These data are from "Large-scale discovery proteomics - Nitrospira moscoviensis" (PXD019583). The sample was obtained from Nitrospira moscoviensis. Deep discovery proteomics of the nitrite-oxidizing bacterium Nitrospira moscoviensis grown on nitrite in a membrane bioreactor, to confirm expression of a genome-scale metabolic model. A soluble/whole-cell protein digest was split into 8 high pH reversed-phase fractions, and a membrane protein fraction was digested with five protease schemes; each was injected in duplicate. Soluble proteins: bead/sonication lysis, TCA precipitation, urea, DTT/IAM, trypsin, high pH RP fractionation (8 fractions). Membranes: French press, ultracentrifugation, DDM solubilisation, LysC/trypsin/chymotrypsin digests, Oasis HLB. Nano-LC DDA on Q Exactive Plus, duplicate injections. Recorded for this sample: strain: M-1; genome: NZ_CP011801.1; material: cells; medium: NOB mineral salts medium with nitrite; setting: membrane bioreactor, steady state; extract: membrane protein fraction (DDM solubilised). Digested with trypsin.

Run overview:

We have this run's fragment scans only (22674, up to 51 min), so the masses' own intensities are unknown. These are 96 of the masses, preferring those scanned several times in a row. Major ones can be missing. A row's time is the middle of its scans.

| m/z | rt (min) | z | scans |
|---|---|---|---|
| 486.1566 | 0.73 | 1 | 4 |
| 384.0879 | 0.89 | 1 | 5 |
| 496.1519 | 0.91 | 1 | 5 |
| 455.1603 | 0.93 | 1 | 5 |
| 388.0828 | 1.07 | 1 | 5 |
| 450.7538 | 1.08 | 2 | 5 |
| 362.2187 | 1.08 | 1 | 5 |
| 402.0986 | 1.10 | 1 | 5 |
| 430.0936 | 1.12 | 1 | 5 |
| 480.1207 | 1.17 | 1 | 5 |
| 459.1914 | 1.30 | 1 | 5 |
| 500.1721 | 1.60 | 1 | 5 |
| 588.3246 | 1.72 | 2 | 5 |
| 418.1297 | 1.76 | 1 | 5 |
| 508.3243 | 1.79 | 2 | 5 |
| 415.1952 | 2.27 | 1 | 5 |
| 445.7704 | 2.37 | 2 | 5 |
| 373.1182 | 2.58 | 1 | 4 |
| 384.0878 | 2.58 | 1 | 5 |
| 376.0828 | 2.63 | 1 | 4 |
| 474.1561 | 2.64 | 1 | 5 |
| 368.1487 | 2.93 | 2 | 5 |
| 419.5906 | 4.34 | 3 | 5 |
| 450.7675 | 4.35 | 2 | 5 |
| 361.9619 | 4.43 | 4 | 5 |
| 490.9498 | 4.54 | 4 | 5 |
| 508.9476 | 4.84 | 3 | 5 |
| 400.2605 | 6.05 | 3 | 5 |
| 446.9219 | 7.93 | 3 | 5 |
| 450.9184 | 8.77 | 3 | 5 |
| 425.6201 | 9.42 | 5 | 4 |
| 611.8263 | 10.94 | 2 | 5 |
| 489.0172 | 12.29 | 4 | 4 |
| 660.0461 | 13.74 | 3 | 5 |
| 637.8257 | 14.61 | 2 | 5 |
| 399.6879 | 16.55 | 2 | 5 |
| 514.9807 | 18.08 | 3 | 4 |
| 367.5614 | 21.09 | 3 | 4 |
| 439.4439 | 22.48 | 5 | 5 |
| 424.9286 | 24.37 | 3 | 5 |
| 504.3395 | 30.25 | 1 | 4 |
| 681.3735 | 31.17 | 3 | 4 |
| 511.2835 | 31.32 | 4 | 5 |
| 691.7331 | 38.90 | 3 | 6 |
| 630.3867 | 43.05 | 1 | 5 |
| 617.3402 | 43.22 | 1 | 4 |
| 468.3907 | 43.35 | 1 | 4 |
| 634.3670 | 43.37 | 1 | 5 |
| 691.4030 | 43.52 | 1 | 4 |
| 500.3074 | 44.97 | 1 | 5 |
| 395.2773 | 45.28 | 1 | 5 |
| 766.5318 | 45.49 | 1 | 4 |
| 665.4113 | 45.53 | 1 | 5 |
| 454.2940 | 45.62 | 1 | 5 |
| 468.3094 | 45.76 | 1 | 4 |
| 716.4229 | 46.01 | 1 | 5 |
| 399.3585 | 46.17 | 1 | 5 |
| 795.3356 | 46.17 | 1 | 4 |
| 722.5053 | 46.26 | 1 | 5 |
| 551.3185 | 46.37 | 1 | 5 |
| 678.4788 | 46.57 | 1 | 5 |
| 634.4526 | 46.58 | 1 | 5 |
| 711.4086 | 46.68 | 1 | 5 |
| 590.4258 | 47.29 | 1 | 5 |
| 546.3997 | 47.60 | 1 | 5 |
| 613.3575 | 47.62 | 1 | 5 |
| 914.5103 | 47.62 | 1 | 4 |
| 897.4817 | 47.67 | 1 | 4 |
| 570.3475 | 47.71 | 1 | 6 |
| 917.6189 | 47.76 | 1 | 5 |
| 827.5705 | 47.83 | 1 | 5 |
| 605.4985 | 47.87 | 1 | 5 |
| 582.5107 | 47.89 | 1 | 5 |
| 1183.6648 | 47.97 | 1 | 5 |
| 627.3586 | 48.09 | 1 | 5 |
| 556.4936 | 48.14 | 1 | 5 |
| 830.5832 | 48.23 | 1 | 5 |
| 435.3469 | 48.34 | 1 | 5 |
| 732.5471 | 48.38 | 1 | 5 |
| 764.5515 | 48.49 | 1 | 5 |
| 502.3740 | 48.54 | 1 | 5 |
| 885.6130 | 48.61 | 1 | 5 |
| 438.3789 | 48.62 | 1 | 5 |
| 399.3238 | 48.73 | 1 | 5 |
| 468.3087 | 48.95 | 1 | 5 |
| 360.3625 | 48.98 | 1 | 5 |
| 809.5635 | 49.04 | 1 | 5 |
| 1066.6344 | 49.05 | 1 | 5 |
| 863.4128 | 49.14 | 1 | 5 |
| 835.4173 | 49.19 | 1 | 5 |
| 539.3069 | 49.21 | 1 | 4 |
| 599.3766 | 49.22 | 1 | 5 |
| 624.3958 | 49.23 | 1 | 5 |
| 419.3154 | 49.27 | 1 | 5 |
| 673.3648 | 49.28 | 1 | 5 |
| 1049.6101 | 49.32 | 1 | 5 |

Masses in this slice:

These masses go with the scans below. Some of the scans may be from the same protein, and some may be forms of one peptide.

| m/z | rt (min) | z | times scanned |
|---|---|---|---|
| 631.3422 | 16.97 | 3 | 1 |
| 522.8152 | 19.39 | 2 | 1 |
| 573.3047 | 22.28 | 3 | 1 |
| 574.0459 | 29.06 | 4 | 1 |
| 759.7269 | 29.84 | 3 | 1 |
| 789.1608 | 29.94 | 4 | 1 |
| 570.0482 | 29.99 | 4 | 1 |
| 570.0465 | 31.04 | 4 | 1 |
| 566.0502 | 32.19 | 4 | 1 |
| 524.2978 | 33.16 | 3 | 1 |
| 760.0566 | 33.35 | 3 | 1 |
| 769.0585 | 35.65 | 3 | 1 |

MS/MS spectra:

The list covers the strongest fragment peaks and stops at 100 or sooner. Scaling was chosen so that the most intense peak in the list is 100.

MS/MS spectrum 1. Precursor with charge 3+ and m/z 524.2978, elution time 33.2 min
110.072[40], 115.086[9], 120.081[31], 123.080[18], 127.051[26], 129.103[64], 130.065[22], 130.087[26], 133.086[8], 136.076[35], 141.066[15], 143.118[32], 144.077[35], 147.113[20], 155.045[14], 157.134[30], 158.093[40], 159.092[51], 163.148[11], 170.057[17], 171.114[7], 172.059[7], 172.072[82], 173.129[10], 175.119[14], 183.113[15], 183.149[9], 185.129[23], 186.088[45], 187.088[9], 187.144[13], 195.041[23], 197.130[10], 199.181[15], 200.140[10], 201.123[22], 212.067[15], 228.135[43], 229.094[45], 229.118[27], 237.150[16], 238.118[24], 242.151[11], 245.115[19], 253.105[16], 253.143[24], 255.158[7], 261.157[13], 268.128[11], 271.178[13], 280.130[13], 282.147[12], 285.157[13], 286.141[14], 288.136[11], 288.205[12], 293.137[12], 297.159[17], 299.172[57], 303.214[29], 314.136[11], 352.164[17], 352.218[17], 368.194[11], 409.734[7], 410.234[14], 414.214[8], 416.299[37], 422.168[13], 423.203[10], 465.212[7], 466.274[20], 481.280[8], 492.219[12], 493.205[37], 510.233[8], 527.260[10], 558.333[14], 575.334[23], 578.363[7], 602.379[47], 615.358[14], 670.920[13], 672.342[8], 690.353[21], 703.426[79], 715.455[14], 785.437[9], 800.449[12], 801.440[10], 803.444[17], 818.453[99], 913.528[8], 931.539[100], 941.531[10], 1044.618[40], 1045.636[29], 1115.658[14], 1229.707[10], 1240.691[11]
Peak identities: 129.103 y1-18 | 130.087 y1-17 | 144.077 a2 | 147.113 y1 | 155.045 b2-17 | 159.092 imm. W | 172.072 b2 | 200.140 y3-17^2+ | 212.067 b3-17 | 228.135 internal GGI | 229.094 b3 | 285.157 internal GIN | 299.172 internal INA | 303.214 y2 | 352.218 y5^2+ | 409.734 y6^2+ | 416.299 y3 | 466.274 y7^2+ | 510.233 b6-17 | 527.260 b6 | 558.333 y9^2+ | 602.379 y4 | 615.358 y10^2+ | 703.426 y5 | 800.449 y6-18 | 818.453 y6 | 913.528 y7-18 | 931.539 y7 | 1044.618 y8 | 1115.658 y9 | 1229.707 y10
First choice: NGGINALLDTWIRK (99%)
From: Putative Nitrite oxidoreductase, alpha subunit (NITMOv2_4538, A0A0K2GJY5)

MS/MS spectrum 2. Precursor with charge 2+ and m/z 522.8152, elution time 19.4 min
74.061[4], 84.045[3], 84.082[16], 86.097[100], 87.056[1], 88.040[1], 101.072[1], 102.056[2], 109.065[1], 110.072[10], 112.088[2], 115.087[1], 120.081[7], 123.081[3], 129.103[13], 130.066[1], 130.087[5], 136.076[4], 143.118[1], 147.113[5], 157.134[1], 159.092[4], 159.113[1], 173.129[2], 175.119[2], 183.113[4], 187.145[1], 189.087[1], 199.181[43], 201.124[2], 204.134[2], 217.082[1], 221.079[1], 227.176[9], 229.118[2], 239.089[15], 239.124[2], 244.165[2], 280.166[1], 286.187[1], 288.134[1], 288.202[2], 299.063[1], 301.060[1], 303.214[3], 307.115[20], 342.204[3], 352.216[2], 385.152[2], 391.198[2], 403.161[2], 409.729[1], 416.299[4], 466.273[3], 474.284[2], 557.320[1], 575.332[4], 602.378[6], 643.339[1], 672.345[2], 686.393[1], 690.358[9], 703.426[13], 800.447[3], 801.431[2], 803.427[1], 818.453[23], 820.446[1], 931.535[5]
Compared with scan 1, this peptide measures about 526.26 Da lighter. The peaks in common include that scan's y3, y4, y5, y5^2+, y6, y6^2+, y7 and y7^2+.
Peak identities: 74.061 imm. T | 84.082 imm. K-17 | 86.097 imm. L/I | 88.040 imm. D | 112.088 imm. R-17 | 129.103 y1-18 | 130.087 y1-17 | 147.113 y1 | 159.092 imm. W | 189.087 internal DT-28 | 199.181 a2 | 201.124 internal LD-28 | 217.082 internal DT | 227.176 b2 | 229.118 internal LD | 286.187 y2-17 | 288.134 internal TW | 303.214 y2 | 342.204 b3 | 352.216 y5^2+ | 385.152 internal DTW-18 | 403.161 internal DTW | 409.729 y6^2+ | 416.299 y3 | 466.273 y7^2+ | 557.320 internal TWIR | 602.378 y4 | 686.393 y5-17 | 703.426 y5 | 800.447 y6-18 | 801.431 y6-17 | 818.453 y6 | 931.535 y7
First choice: LLDTWIRK (99%)
From: Putative Nitrite oxidoreductase, alpha subunit (NITMOv2_4538, A0A0K2GJY5)

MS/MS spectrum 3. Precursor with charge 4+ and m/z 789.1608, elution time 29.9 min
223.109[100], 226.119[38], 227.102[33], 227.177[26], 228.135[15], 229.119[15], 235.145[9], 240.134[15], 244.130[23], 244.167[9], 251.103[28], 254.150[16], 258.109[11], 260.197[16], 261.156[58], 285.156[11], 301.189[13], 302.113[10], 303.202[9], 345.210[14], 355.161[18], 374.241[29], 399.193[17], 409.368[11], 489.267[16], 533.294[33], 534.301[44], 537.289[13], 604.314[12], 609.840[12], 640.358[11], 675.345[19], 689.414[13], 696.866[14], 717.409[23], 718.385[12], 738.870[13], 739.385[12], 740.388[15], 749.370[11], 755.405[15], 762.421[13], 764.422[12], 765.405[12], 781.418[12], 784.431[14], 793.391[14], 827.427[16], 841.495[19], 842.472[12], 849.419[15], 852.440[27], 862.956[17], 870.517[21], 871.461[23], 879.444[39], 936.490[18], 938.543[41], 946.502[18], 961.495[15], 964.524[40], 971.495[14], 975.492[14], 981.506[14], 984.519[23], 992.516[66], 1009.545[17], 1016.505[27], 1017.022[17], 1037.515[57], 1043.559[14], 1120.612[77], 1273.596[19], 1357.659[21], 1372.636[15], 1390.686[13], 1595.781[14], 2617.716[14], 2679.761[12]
Peak identities: 223.109 a2 | 228.135 internal LGG | 244.130 y2-17 | 251.103 b2 | 261.156 y2 | 355.161 internal PEQ | 374.241 y3 | 489.267 y4 | 675.345 y5 | 964.524 a9 | 975.492 b9-17 | 992.516 b9 | 1016.505 y17^2+ | 1120.612 b10
First choice: SYSGRIQSLKPEQIERLGGMM(ox)VWDLNK as its M+2 isotope (50%); alternatively SYSGRIQSLKPEQIERLGGM(ox)MVWDLNK as its M+2 isotope (40%)
The doubt is over which residue is modified.
From: Putative Nitrite oxidoreductase, alpha subunit (NITMOv2_4538, A0A0K2GJY5)

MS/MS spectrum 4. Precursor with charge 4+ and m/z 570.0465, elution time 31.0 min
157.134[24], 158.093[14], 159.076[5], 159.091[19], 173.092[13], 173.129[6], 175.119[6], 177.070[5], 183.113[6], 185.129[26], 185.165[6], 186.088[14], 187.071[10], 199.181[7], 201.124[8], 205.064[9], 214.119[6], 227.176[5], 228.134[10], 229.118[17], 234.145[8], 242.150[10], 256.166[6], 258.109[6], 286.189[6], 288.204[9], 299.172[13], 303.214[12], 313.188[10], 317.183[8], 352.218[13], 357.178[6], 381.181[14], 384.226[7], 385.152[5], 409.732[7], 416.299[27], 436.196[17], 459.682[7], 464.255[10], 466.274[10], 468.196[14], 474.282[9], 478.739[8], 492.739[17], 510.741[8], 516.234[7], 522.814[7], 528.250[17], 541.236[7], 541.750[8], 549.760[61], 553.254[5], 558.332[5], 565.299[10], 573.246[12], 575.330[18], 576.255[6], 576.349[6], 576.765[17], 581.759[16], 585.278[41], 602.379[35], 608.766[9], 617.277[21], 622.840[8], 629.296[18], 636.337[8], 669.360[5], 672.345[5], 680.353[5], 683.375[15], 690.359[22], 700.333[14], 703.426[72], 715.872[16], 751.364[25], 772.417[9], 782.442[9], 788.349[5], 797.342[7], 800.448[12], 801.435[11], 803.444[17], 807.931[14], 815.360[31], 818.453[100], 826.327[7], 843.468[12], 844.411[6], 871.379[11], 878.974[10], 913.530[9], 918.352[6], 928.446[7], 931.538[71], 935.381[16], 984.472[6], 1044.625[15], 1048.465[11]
Against scan 1, this peptide measures about 706.29 Da heavier. Shared peaks include scan 1's y5, y5^2+, y6, y6^2+, y7, y7^2+, y8 and y9^2+. Moved by the same mass: that scan's b3 to 935.381 (b9 here).
Peak identities: 159.091 imm. W | 177.070 a2 | 205.064 b2 | 228.134 internal GGI | 286.189 y2-17 | 299.172 internal INA | 303.214 y2 | 352.218 y5^2+ | 409.732 y6^2+ | 416.299 y3 | 459.682 b9-17^2+ | 466.274 y7^2+ | 468.196 b9^2+ | 522.814 y8^2+ | 558.332 y9^2+ | 573.246 b11-17^2+ | 576.255 b5 | 581.759 b11^2+ | 602.379 y4 | 608.766 b12-17^2+ | 617.277 b12^2+ | 703.426 y5 | 800.448 y6-18 | 818.453 y6 | 913.530 y7-18 | 918.352 b9-17 | 931.538 y7 | 935.381 b9 | 984.472 b10-64 | 1044.625 y8 | 1048.465 b10
First choice: M(ox)GNTRMNGGINALLDTWIRK (95%); alternatively MGNTRM(ox)NGGINALLDTWIRK (5%)
The doubt is over which residue is modified.
From: Putative Nitrite oxidoreductase, alpha subunit (NITMOv2_4538, A0A0K2GJY5)

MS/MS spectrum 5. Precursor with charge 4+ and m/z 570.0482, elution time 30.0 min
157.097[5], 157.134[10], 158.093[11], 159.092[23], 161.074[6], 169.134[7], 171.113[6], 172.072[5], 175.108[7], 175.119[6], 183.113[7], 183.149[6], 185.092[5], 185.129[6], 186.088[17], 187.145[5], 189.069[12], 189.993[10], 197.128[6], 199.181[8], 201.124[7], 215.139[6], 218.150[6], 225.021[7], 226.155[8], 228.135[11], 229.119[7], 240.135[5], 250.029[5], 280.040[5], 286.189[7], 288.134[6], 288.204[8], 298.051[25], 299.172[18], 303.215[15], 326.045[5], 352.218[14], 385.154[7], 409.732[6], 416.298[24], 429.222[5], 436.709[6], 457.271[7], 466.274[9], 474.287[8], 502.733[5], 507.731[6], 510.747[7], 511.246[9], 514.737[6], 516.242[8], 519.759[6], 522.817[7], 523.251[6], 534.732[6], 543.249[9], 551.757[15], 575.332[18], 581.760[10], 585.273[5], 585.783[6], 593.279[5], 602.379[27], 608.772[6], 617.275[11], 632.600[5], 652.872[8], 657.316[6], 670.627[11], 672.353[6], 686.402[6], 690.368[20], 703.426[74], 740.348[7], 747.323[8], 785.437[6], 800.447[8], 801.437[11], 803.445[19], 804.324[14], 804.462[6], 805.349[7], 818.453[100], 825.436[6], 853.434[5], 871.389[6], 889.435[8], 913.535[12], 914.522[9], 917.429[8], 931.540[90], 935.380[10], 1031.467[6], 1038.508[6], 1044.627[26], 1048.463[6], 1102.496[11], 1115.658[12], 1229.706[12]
The same precursor as scan 4. A modification may sit on another residue here, which would move the fragments between the two sites. The peaks in common include scan 4's y5, y5^2+, y6, y6^2+, y7, y7^2+, y8 and y8^2+.
Peak identities: 157.134 internal AL-28 | 158.093 internal NA-28 | 159.092 imm. W | 161.074 a2 | 171.113 internal GI | 172.072 internal GN | 185.129 internal AL | 186.088 internal NA | 189.069 b2 | 201.124 internal LD-28 | 228.135 internal IN | 229.119 internal LD | 286.189 y2-17 | 288.134 internal TW | 299.172 internal INA | 303.215 y2 | 352.218 y5^2+ | 409.732 y6^2+ | 416.298 y3 | 429.222 internal GNTR | 457.271 y7-18^2+ | 466.274 y7^2+ | 522.817 y8^2+ | 581.760 b11^2+ | 602.379 y4 | 608.772 b12-17^2+ | 617.275 b12^2+ | 686.402 y5-17 | 703.426 y5 | 800.447 y6-18 | 801.437 y6-17 | 804.324 b7-17 | 818.453 y6 | 871.389 b9-64 | 913.535 y7-18 | 914.522 y7-17 | 931.540 y7 | 935.380 b9 | 1044.627 y8 | 1048.463 b10 | 1115.658 y9 | 1229.706 y10
First choice: MGNTRM(ox)NGGINALLDTWIRK (75%); alternatively M(ox)GNTRMNGGINALLDTWIRK (25%)
The doubt is over which residue is modified.
From: Putative Nitrite oxidoreductase, alpha subunit (NITMOv2_4538, A0A0K2GJY5)

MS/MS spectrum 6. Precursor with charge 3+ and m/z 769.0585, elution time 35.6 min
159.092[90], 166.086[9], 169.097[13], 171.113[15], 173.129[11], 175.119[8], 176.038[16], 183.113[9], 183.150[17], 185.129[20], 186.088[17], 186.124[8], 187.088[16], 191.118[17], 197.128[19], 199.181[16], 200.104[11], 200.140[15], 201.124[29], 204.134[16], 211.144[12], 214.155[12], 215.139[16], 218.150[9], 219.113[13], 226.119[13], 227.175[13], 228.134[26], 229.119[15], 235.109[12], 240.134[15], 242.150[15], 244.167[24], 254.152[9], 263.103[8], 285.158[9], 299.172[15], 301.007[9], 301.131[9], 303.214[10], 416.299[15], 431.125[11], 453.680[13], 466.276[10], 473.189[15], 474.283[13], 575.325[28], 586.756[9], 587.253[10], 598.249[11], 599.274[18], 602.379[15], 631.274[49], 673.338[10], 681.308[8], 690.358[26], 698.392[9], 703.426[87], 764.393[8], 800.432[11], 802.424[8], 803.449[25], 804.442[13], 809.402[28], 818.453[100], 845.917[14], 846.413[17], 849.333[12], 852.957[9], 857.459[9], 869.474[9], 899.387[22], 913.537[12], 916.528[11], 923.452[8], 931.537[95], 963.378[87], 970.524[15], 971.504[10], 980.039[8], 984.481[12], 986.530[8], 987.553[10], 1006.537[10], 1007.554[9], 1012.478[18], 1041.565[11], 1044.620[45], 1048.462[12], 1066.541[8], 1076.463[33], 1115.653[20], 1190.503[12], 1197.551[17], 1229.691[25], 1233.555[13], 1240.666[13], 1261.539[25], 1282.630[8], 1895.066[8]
Against scan 4, the neutral mass is about 28.00 Da heavier. Recurring here: that scan's y2, y3, y4, y5, y6, y7, y7^2+ and y8. Moved by the same mass, divided by the ion's charge: that scan's b9 to 963.378, b10 to 1076.463, b12^2+ to 631.274.
Peak identities: 159.092 imm. W | 171.113 internal GI | 176.038 b1 | 185.129 internal AL | 186.088 internal NA | 199.181 internal LL-28 | 200.140 y3-17^2+ | 201.124 internal LD-28 | 227.175 internal LL | 228.134 internal IN | 229.119 internal LD | 285.158 internal GIN | 299.172 internal INA | 303.214 y2 | 416.299 y3 | 431.125 b4-17 | 453.680 b8^2+ | 466.276 y7^2+ | 473.189 b9-18^2+ | 586.756 b11-18^2+ | 587.253 b11-18^2+ isotope | 602.379 y4 | 631.274 b12^2+ | 703.426 y5 | 818.453 y6 | 849.333 b7 | 931.537 y7 | 963.378 b9 | 980.039 y17^2+ | 1044.620 y8 | 1048.462 a10 | 1076.463 b10 | 1115.653 y9 | 1190.503 b11 | 1197.551 b12-64 | 1229.691 y10 | 1233.555 a12 | 1261.539 b12
First choice: (fo)-M(ox)GNTRMNGGINALLDTWIRK (80%); alternatively another sequence or form (20%)
From: Putative Nitrite oxidoreductase, alpha subunit (NITMOv2_4538, A0A0K2GJY5), if the peptide is right

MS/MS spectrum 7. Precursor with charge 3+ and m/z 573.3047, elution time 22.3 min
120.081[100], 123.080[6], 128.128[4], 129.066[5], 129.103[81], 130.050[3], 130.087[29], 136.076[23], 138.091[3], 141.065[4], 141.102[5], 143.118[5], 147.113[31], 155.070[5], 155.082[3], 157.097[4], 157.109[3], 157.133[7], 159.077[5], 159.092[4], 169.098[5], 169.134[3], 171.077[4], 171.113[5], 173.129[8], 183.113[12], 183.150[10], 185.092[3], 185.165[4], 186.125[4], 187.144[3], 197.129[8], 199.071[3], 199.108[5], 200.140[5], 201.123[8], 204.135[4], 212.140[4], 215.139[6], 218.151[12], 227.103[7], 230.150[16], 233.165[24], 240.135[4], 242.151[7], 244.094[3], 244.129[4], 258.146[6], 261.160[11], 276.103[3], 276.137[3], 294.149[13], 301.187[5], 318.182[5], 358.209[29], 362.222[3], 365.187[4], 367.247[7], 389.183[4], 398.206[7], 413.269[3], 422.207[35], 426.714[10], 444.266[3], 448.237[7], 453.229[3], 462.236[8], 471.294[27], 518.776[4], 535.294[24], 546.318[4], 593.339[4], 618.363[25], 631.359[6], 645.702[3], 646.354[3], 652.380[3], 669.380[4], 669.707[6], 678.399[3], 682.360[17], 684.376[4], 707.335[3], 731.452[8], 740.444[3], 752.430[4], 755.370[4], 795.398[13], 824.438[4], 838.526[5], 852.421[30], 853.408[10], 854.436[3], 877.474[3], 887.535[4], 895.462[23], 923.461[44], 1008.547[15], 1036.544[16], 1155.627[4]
Peak identities: 120.081 imm. F | 129.066 internal GA | 129.103 y1-18 | 130.087 y1-17 | 143.118 internal LG-28 | 147.113 y1 | 171.113 internal LG | 183.150 a2 | 199.108 internal PE-28 | 227.103 internal PE | 230.150 y2-64 | 233.165 internal LF-28 | 242.151 internal GAL | 244.094 internal DGA | 261.160 internal LF | 276.103 internal GAM(ox) | 276.137 y2-18 | 294.149 y2 | 301.187 y3-64 | 318.182 internal FLG | 358.209 y4-64 | 365.187 y3 | 367.247 b3 | 389.183 internal LGAM(ox) | 398.206 b7^2+ | 422.207 y4 | 426.714 b8^2+ | 453.229 b9-18^2+ | 462.236 b9^2+ | 471.294 y5-64 | 518.776 b10^2+ | 535.294 y5 | 593.339 b5 | 618.363 y6-64 | 682.360 y6 | 731.452 y7-64 | 795.398 b7 | 852.421 b8 | 895.462 a9 | 923.461 b9 | 1008.547 a10 | 1036.544 b10
First choice: PLRPESDGALFLGAM(ox)K (99%)
From: Putative Nitrite oxidoreductase, alpha subunit (NITMOv2_4538, A0A0K2GJY5)

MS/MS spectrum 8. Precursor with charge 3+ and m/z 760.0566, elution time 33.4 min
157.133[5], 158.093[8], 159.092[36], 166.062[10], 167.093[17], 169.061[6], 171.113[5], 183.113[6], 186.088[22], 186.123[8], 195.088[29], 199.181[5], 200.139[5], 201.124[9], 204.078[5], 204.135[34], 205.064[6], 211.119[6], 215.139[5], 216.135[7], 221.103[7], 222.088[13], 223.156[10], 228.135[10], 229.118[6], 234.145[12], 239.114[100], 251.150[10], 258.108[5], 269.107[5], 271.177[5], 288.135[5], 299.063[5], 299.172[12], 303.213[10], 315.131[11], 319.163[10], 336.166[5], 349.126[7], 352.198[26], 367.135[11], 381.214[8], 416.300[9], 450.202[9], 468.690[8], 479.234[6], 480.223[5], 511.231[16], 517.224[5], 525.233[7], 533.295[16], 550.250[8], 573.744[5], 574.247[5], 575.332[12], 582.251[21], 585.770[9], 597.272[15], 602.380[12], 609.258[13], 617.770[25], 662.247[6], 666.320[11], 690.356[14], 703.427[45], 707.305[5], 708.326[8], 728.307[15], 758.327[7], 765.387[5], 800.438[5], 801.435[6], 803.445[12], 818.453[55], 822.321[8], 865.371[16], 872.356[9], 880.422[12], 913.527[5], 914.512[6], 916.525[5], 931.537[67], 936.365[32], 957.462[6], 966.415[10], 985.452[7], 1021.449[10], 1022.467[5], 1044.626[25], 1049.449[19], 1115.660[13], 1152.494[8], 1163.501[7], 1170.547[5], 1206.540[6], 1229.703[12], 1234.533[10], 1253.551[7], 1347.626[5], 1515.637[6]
Compared with scan 4, this peptide measures about 0.99 Da heavier. Recurring here: that scan's b2, y2, y3, y4, y5, y6, y7 and y8. Shifted by that mass, divided by the ion's charge: scan 4's b9 to 936.365, b9^2+ to 468.690, b10 to 1049.449, b11^2+ to 582.251, b12^2+ to 617.770.
Peak identities: 159.092 imm. W | 200.139 y3-17^2+ | 205.064 b2 | 228.135 internal GGI | 299.172 internal INA | 303.213 y2 | 416.300 y3 | 468.690 b9^2+ | 525.233 b10^2+ | 573.744 b11-17^2+ | 574.247 b11-17^2+ isotope | 582.251 b11^2+ | 602.380 y4 | 609.258 b12-17^2+ | 617.770 b12^2+ | 703.427 y5 | 707.305 b6 | 758.327 b7-64 | 800.438 y6-18 | 801.435 y6-17 | 818.453 y6 | 822.321 b7 | 913.527 y7-18 | 914.512 y7-17 | 931.537 y7 | 936.365 b9 | 985.452 b10-64 | 1044.626 y8 | 1049.449 b10 | 1115.660 y9 | 1163.501 b11 | 1206.540 a12 | 1229.703 y10 | 1234.533 b12 | 1347.626 b13
First choice: M(ox)GNTRMN(deam)GGINALLDTWIRK (75%); alternatively MGNTRM(ox)N(deam)GGINALLDTWIRK (15%)
The doubt is over which residue is modified.
From: Putative Nitrite oxidoreductase, alpha subunit (NITMOv2_4538, A0A0K2GJY5)

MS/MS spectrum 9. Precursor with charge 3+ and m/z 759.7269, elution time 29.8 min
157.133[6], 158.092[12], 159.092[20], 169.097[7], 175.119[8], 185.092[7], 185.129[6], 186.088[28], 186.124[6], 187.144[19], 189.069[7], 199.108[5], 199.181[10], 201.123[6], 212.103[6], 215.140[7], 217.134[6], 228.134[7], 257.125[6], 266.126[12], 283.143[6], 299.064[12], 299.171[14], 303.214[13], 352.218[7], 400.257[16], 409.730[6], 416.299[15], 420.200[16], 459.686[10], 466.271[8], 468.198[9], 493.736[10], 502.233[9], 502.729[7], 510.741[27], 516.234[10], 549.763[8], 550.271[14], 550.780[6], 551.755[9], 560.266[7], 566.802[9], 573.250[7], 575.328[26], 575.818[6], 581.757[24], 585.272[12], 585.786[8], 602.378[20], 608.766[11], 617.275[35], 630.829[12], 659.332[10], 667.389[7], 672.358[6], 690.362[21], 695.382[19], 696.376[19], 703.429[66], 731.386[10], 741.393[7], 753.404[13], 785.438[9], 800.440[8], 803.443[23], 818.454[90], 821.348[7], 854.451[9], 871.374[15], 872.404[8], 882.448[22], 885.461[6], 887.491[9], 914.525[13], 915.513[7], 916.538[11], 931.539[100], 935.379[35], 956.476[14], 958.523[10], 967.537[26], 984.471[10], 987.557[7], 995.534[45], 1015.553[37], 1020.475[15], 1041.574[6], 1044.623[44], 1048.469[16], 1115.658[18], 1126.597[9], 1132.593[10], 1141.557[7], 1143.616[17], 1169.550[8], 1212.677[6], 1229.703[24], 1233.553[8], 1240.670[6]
The same neutral mass as scan 4, in a different charge state. A modification may sit on another residue here, which would move the fragments between the two sites. The peaks in common include scan 4's y4, y5, y5^2+, y6, y6^2+, y7, y7^2+ and y8.
Peak identities: 157.133 internal AL-28 | 158.092 internal NA-28 | 159.092 imm. W | 185.129 internal AL | 186.088 internal NA | 189.069 b2 | 228.134 internal IN | 299.171 internal INA | 303.214 y2 | 352.218 y5^2+ | 409.730 y6^2+ | 416.299 y3 | 459.686 b9-17^2+ | 466.271 y7^2+ | 468.198 b9^2+ | 560.266 b5 | 573.250 b11-17^2+ | 581.757 b11^2+ | 602.378 y4 | 608.766 b12-17^2+ | 617.275 b12^2+ | 703.429 y5 | 800.440 y6-18 | 818.454 y6 | 821.348 b7 | 931.539 y7 | 935.379 b9 | 984.471 b10-64 | 1020.475 a10 | 1044.623 y8 | 1048.469 b10 | 1115.658 y9 | 1169.550 b12-64 | 1212.677 y10-17 | 1229.703 y10 | 1233.553 b12
First choice: MGNTRM(ox)NGGINALLDTWIRK (95%)
From: Putative Nitrite oxidoreductase, alpha subunit (NITMOv2_4538, A0A0K2GJY5)

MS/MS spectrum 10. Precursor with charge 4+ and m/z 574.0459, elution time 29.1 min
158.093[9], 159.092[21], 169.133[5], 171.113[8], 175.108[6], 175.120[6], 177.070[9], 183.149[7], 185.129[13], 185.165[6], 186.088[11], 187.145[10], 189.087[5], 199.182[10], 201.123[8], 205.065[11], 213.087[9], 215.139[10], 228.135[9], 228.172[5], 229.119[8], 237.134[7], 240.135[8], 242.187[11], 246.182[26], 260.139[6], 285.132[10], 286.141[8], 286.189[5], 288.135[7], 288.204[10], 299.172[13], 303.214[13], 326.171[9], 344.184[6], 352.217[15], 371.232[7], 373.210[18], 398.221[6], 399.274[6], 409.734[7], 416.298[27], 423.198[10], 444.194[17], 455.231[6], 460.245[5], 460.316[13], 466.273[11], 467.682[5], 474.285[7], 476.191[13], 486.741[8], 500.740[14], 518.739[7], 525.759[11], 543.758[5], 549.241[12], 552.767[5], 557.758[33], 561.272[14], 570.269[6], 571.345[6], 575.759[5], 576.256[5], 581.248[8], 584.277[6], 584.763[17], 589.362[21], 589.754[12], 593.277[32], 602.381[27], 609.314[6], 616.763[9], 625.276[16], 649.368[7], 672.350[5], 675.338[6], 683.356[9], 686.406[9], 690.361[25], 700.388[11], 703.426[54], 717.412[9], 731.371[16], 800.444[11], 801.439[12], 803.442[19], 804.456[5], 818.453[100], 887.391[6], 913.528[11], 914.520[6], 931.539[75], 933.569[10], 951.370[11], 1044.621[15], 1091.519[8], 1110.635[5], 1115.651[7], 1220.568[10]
Against scan 9, this peptide measures about 16.00 Da heavier. Shared peaks include scan 9's y5, y5^2+, y6, y6^2+, y7, y7^2+, y8 and y9. Shifted by that mass, divided by the ion's charge: scan 9's b2 to 205.065, b5 to 576.256, b9 to 951.370, b9^2+ to 476.191, b11^2+ to 589.754.
Peak identities: 158.093 internal NA-28 | 159.092 imm. W | 171.113 internal GI | 177.070 a2 | 185.129 internal AL | 186.088 internal NA | 201.123 internal LD-28 | 205.065 b2 | 228.135 internal IN | 229.119 internal LD | 260.139 internal TW-28 | 286.189 y2-17 | 288.135 internal TW | 299.172 internal INA | 303.214 y2 | 352.217 y5^2+ | 399.274 y3-17 | 409.734 y6^2+ | 416.298 y3 | 466.273 y7^2+ | 467.682 b9-17^2+ | 476.191 b9^2+ | 576.256 b5 | 581.248 b11-17^2+ | 589.754 b11^2+ | 602.381 y4 | 616.763 b12-17^2+ | 625.276 b12^2+ | 686.406 y5-17 | 703.426 y5 | 800.444 y6-18 | 818.453 y6 | 913.528 y7-18 | 914.520 y7-17 | 931.539 y7 | 951.370 b9 | 1044.621 y8 | 1115.651 y9
First choice: M(ox)GNTRM(ox)NGGINALLDTWIRK (99%)
From: Putative Nitrite oxidoreductase, alpha subunit (NITMOv2_4538, A0A0K2GJY5)

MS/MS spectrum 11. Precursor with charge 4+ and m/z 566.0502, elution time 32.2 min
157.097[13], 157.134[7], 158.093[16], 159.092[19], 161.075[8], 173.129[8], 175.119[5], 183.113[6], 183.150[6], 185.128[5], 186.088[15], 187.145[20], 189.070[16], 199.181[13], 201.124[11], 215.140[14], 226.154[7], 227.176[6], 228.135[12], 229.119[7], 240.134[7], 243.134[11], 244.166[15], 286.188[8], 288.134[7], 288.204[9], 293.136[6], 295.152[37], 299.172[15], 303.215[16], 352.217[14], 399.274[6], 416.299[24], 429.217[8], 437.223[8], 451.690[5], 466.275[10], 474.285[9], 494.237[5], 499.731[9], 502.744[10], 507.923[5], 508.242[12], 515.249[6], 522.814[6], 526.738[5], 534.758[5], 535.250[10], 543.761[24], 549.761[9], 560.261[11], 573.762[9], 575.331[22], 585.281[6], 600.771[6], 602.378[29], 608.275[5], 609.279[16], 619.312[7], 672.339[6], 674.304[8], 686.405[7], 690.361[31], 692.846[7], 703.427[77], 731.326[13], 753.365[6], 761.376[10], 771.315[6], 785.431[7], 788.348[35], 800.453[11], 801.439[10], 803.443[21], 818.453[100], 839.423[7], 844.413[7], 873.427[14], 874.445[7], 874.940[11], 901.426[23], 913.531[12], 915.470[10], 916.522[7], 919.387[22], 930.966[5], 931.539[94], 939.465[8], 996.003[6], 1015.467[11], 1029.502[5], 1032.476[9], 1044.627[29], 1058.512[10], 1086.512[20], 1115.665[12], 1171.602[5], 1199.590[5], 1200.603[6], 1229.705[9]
Against scan 4, this peptide measures about 15.99 Da lighter. Shared peaks include scan 4's y4, y5, y5^2+, y6, y7, y7^2+, y8 and y8^2+. Shifted by that mass, divided by the ion's charge: scan 4's b5 to 560.261, b9 to 919.387, b10 to 1032.476, b11^2+ to 573.762, b12^2+ to 609.279.
Peak identities: 157.134 internal AL-28 | 158.093 internal NA-28 | 159.092 imm. W | 161.075 a2 | 185.128 internal AL | 186.088 internal NA | 189.070 b2 | 199.181 internal LL-28 | 201.124 internal LD-28 | 227.176 internal LL | 228.135 internal IN | 229.119 internal LD | 286.188 y2-17 | 288.134 internal TW | 299.172 internal INA | 303.215 y2 | 352.217 y5^2+ | 399.274 y3-17 | 416.299 y3 | 451.690 b9-17^2+ | 466.275 y7^2+ | 522.814 y8^2+ | 560.261 b5 | 573.762 b11^2+ | 600.771 b12-17^2+ | 602.378 y4 | 609.279 b12^2+ | 686.405 y5-17 | 703.427 y5 | 818.453 y6 | 913.531 y7-18 | 919.387 b9 | 931.539 y7 | 1032.476 b10 | 1044.627 y8 | 1115.665 y9 | 1229.705 y10
First choice: MGNTRMNGGINALLDTWIRK (99%)
From: Putative Nitrite oxidoreductase, alpha subunit (NITMOv2_4538, A0A0K2GJY5)

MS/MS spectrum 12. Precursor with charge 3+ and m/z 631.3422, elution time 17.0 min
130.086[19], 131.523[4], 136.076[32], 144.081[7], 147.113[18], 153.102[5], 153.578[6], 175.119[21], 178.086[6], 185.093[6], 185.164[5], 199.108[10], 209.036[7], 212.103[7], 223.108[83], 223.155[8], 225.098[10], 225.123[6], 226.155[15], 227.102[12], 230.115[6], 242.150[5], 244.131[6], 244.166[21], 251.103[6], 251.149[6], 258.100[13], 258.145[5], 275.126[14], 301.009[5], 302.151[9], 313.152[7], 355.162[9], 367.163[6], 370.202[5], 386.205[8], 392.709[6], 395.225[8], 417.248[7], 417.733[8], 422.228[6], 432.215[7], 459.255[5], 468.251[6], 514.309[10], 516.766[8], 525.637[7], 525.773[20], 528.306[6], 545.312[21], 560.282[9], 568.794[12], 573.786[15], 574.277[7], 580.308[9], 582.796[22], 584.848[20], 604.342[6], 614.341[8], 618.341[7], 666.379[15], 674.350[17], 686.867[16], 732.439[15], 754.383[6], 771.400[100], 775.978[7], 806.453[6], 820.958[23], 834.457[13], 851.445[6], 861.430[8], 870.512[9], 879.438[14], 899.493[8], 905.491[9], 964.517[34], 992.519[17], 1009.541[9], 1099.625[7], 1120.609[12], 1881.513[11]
Peak identities: 136.076 imm. Y | 175.119 y1 | 223.108 a2 | 251.103 b2 | 355.162 internal PEQ | 386.205 y6^2+ | 417.248 y3 | 468.251 internal PEQI | 545.312 y4 | 614.341 y10^2+ | 674.350 y5 | 754.383 y6-17 | 771.400 y6 | 820.958 y14^2+ | 851.445 a8 | 861.430 b8-18 | 879.438 b8 | 899.493 y7 | 992.519 b9 | 1099.625 y9 | 1120.609 b10
First choice: SYSGRIQSLKPEQIER as its M+1 isotope (99%)
From: Putative Nitrite oxidoreductase, alpha subunit (NITMOv2_4538, A0A0K2GJY5)

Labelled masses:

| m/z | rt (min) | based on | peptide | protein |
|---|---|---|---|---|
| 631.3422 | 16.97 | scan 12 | SYSGRIQSLKPEQIER as its M+1 isotope | Putative Nitrite oxidoreductase, alpha subunit (A0A0K2GJY5) |
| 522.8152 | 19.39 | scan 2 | LLDTWIRK | Putative Nitrite oxidoreductase, alpha subunit (A0A0K2GJY5) |
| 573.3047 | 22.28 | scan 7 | PLRPESDGALFLGAM(ox)K | Putative Nitrite oxidoreductase, alpha subunit (A0A0K2GJY5) |
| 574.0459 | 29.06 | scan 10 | M(ox)GNTRM(ox)NGGINALLDTWIRK | Putative Nitrite oxidoreductase, alpha subunit (A0A0K2GJY5) |
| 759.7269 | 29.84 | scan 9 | MGNTRM(ox)NGGINALLDTWIRK | Putative Nitrite oxidoreductase, alpha subunit (A0A0K2GJY5) |
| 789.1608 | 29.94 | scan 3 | SYSGRIQSLKPEQIERLGGMM(ox)VWDLNK as its M+2 isotope (site uncertain) | Putative Nitrite oxidoreductase, alpha subunit (A0A0K2GJY5) |
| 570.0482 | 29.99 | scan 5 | MGNTRM(ox)NGGINALLDTWIRK (site uncertain) | Putative Nitrite oxidoreductase, alpha subunit (A0A0K2GJY5) |
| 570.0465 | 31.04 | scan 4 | M(ox)GNTRMNGGINALLDTWIRK (site uncertain) | Putative Nitrite oxidoreductase, alpha subunit (A0A0K2GJY5) |
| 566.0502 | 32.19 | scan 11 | MGNTRMNGGINALLDTWIRK | Putative Nitrite oxidoreductase, alpha subunit (A0A0K2GJY5) |
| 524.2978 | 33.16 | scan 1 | NGGINALLDTWIRK | Putative Nitrite oxidoreductase, alpha subunit (A0A0K2GJY5) |
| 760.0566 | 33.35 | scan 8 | M(ox)GNTRMN(deam)GGINALLDTWIRK (site uncertain) | Putative Nitrite oxidoreductase, alpha subunit (A0A0K2GJY5) |
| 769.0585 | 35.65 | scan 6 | (fo)-M(ox)GNTRMNGGINALLDTWIRK (uncertain) | Putative Nitrite oxidoreductase, alpha subunit (A0A0K2GJY5), if the peptide is right |

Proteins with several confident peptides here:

- Scans 1, 2, 3, 4, 5, 7, 8, 9, 10, 11 and 12: 6 peptides of Putative Nitrite oxidoreductase, alpha subunit (NITMOv2_4538, A0A0K2GJY5). These scans cover residues 237-256, 350-365 and 413-439 of its 1145 residues. Scan 6 may belong here too.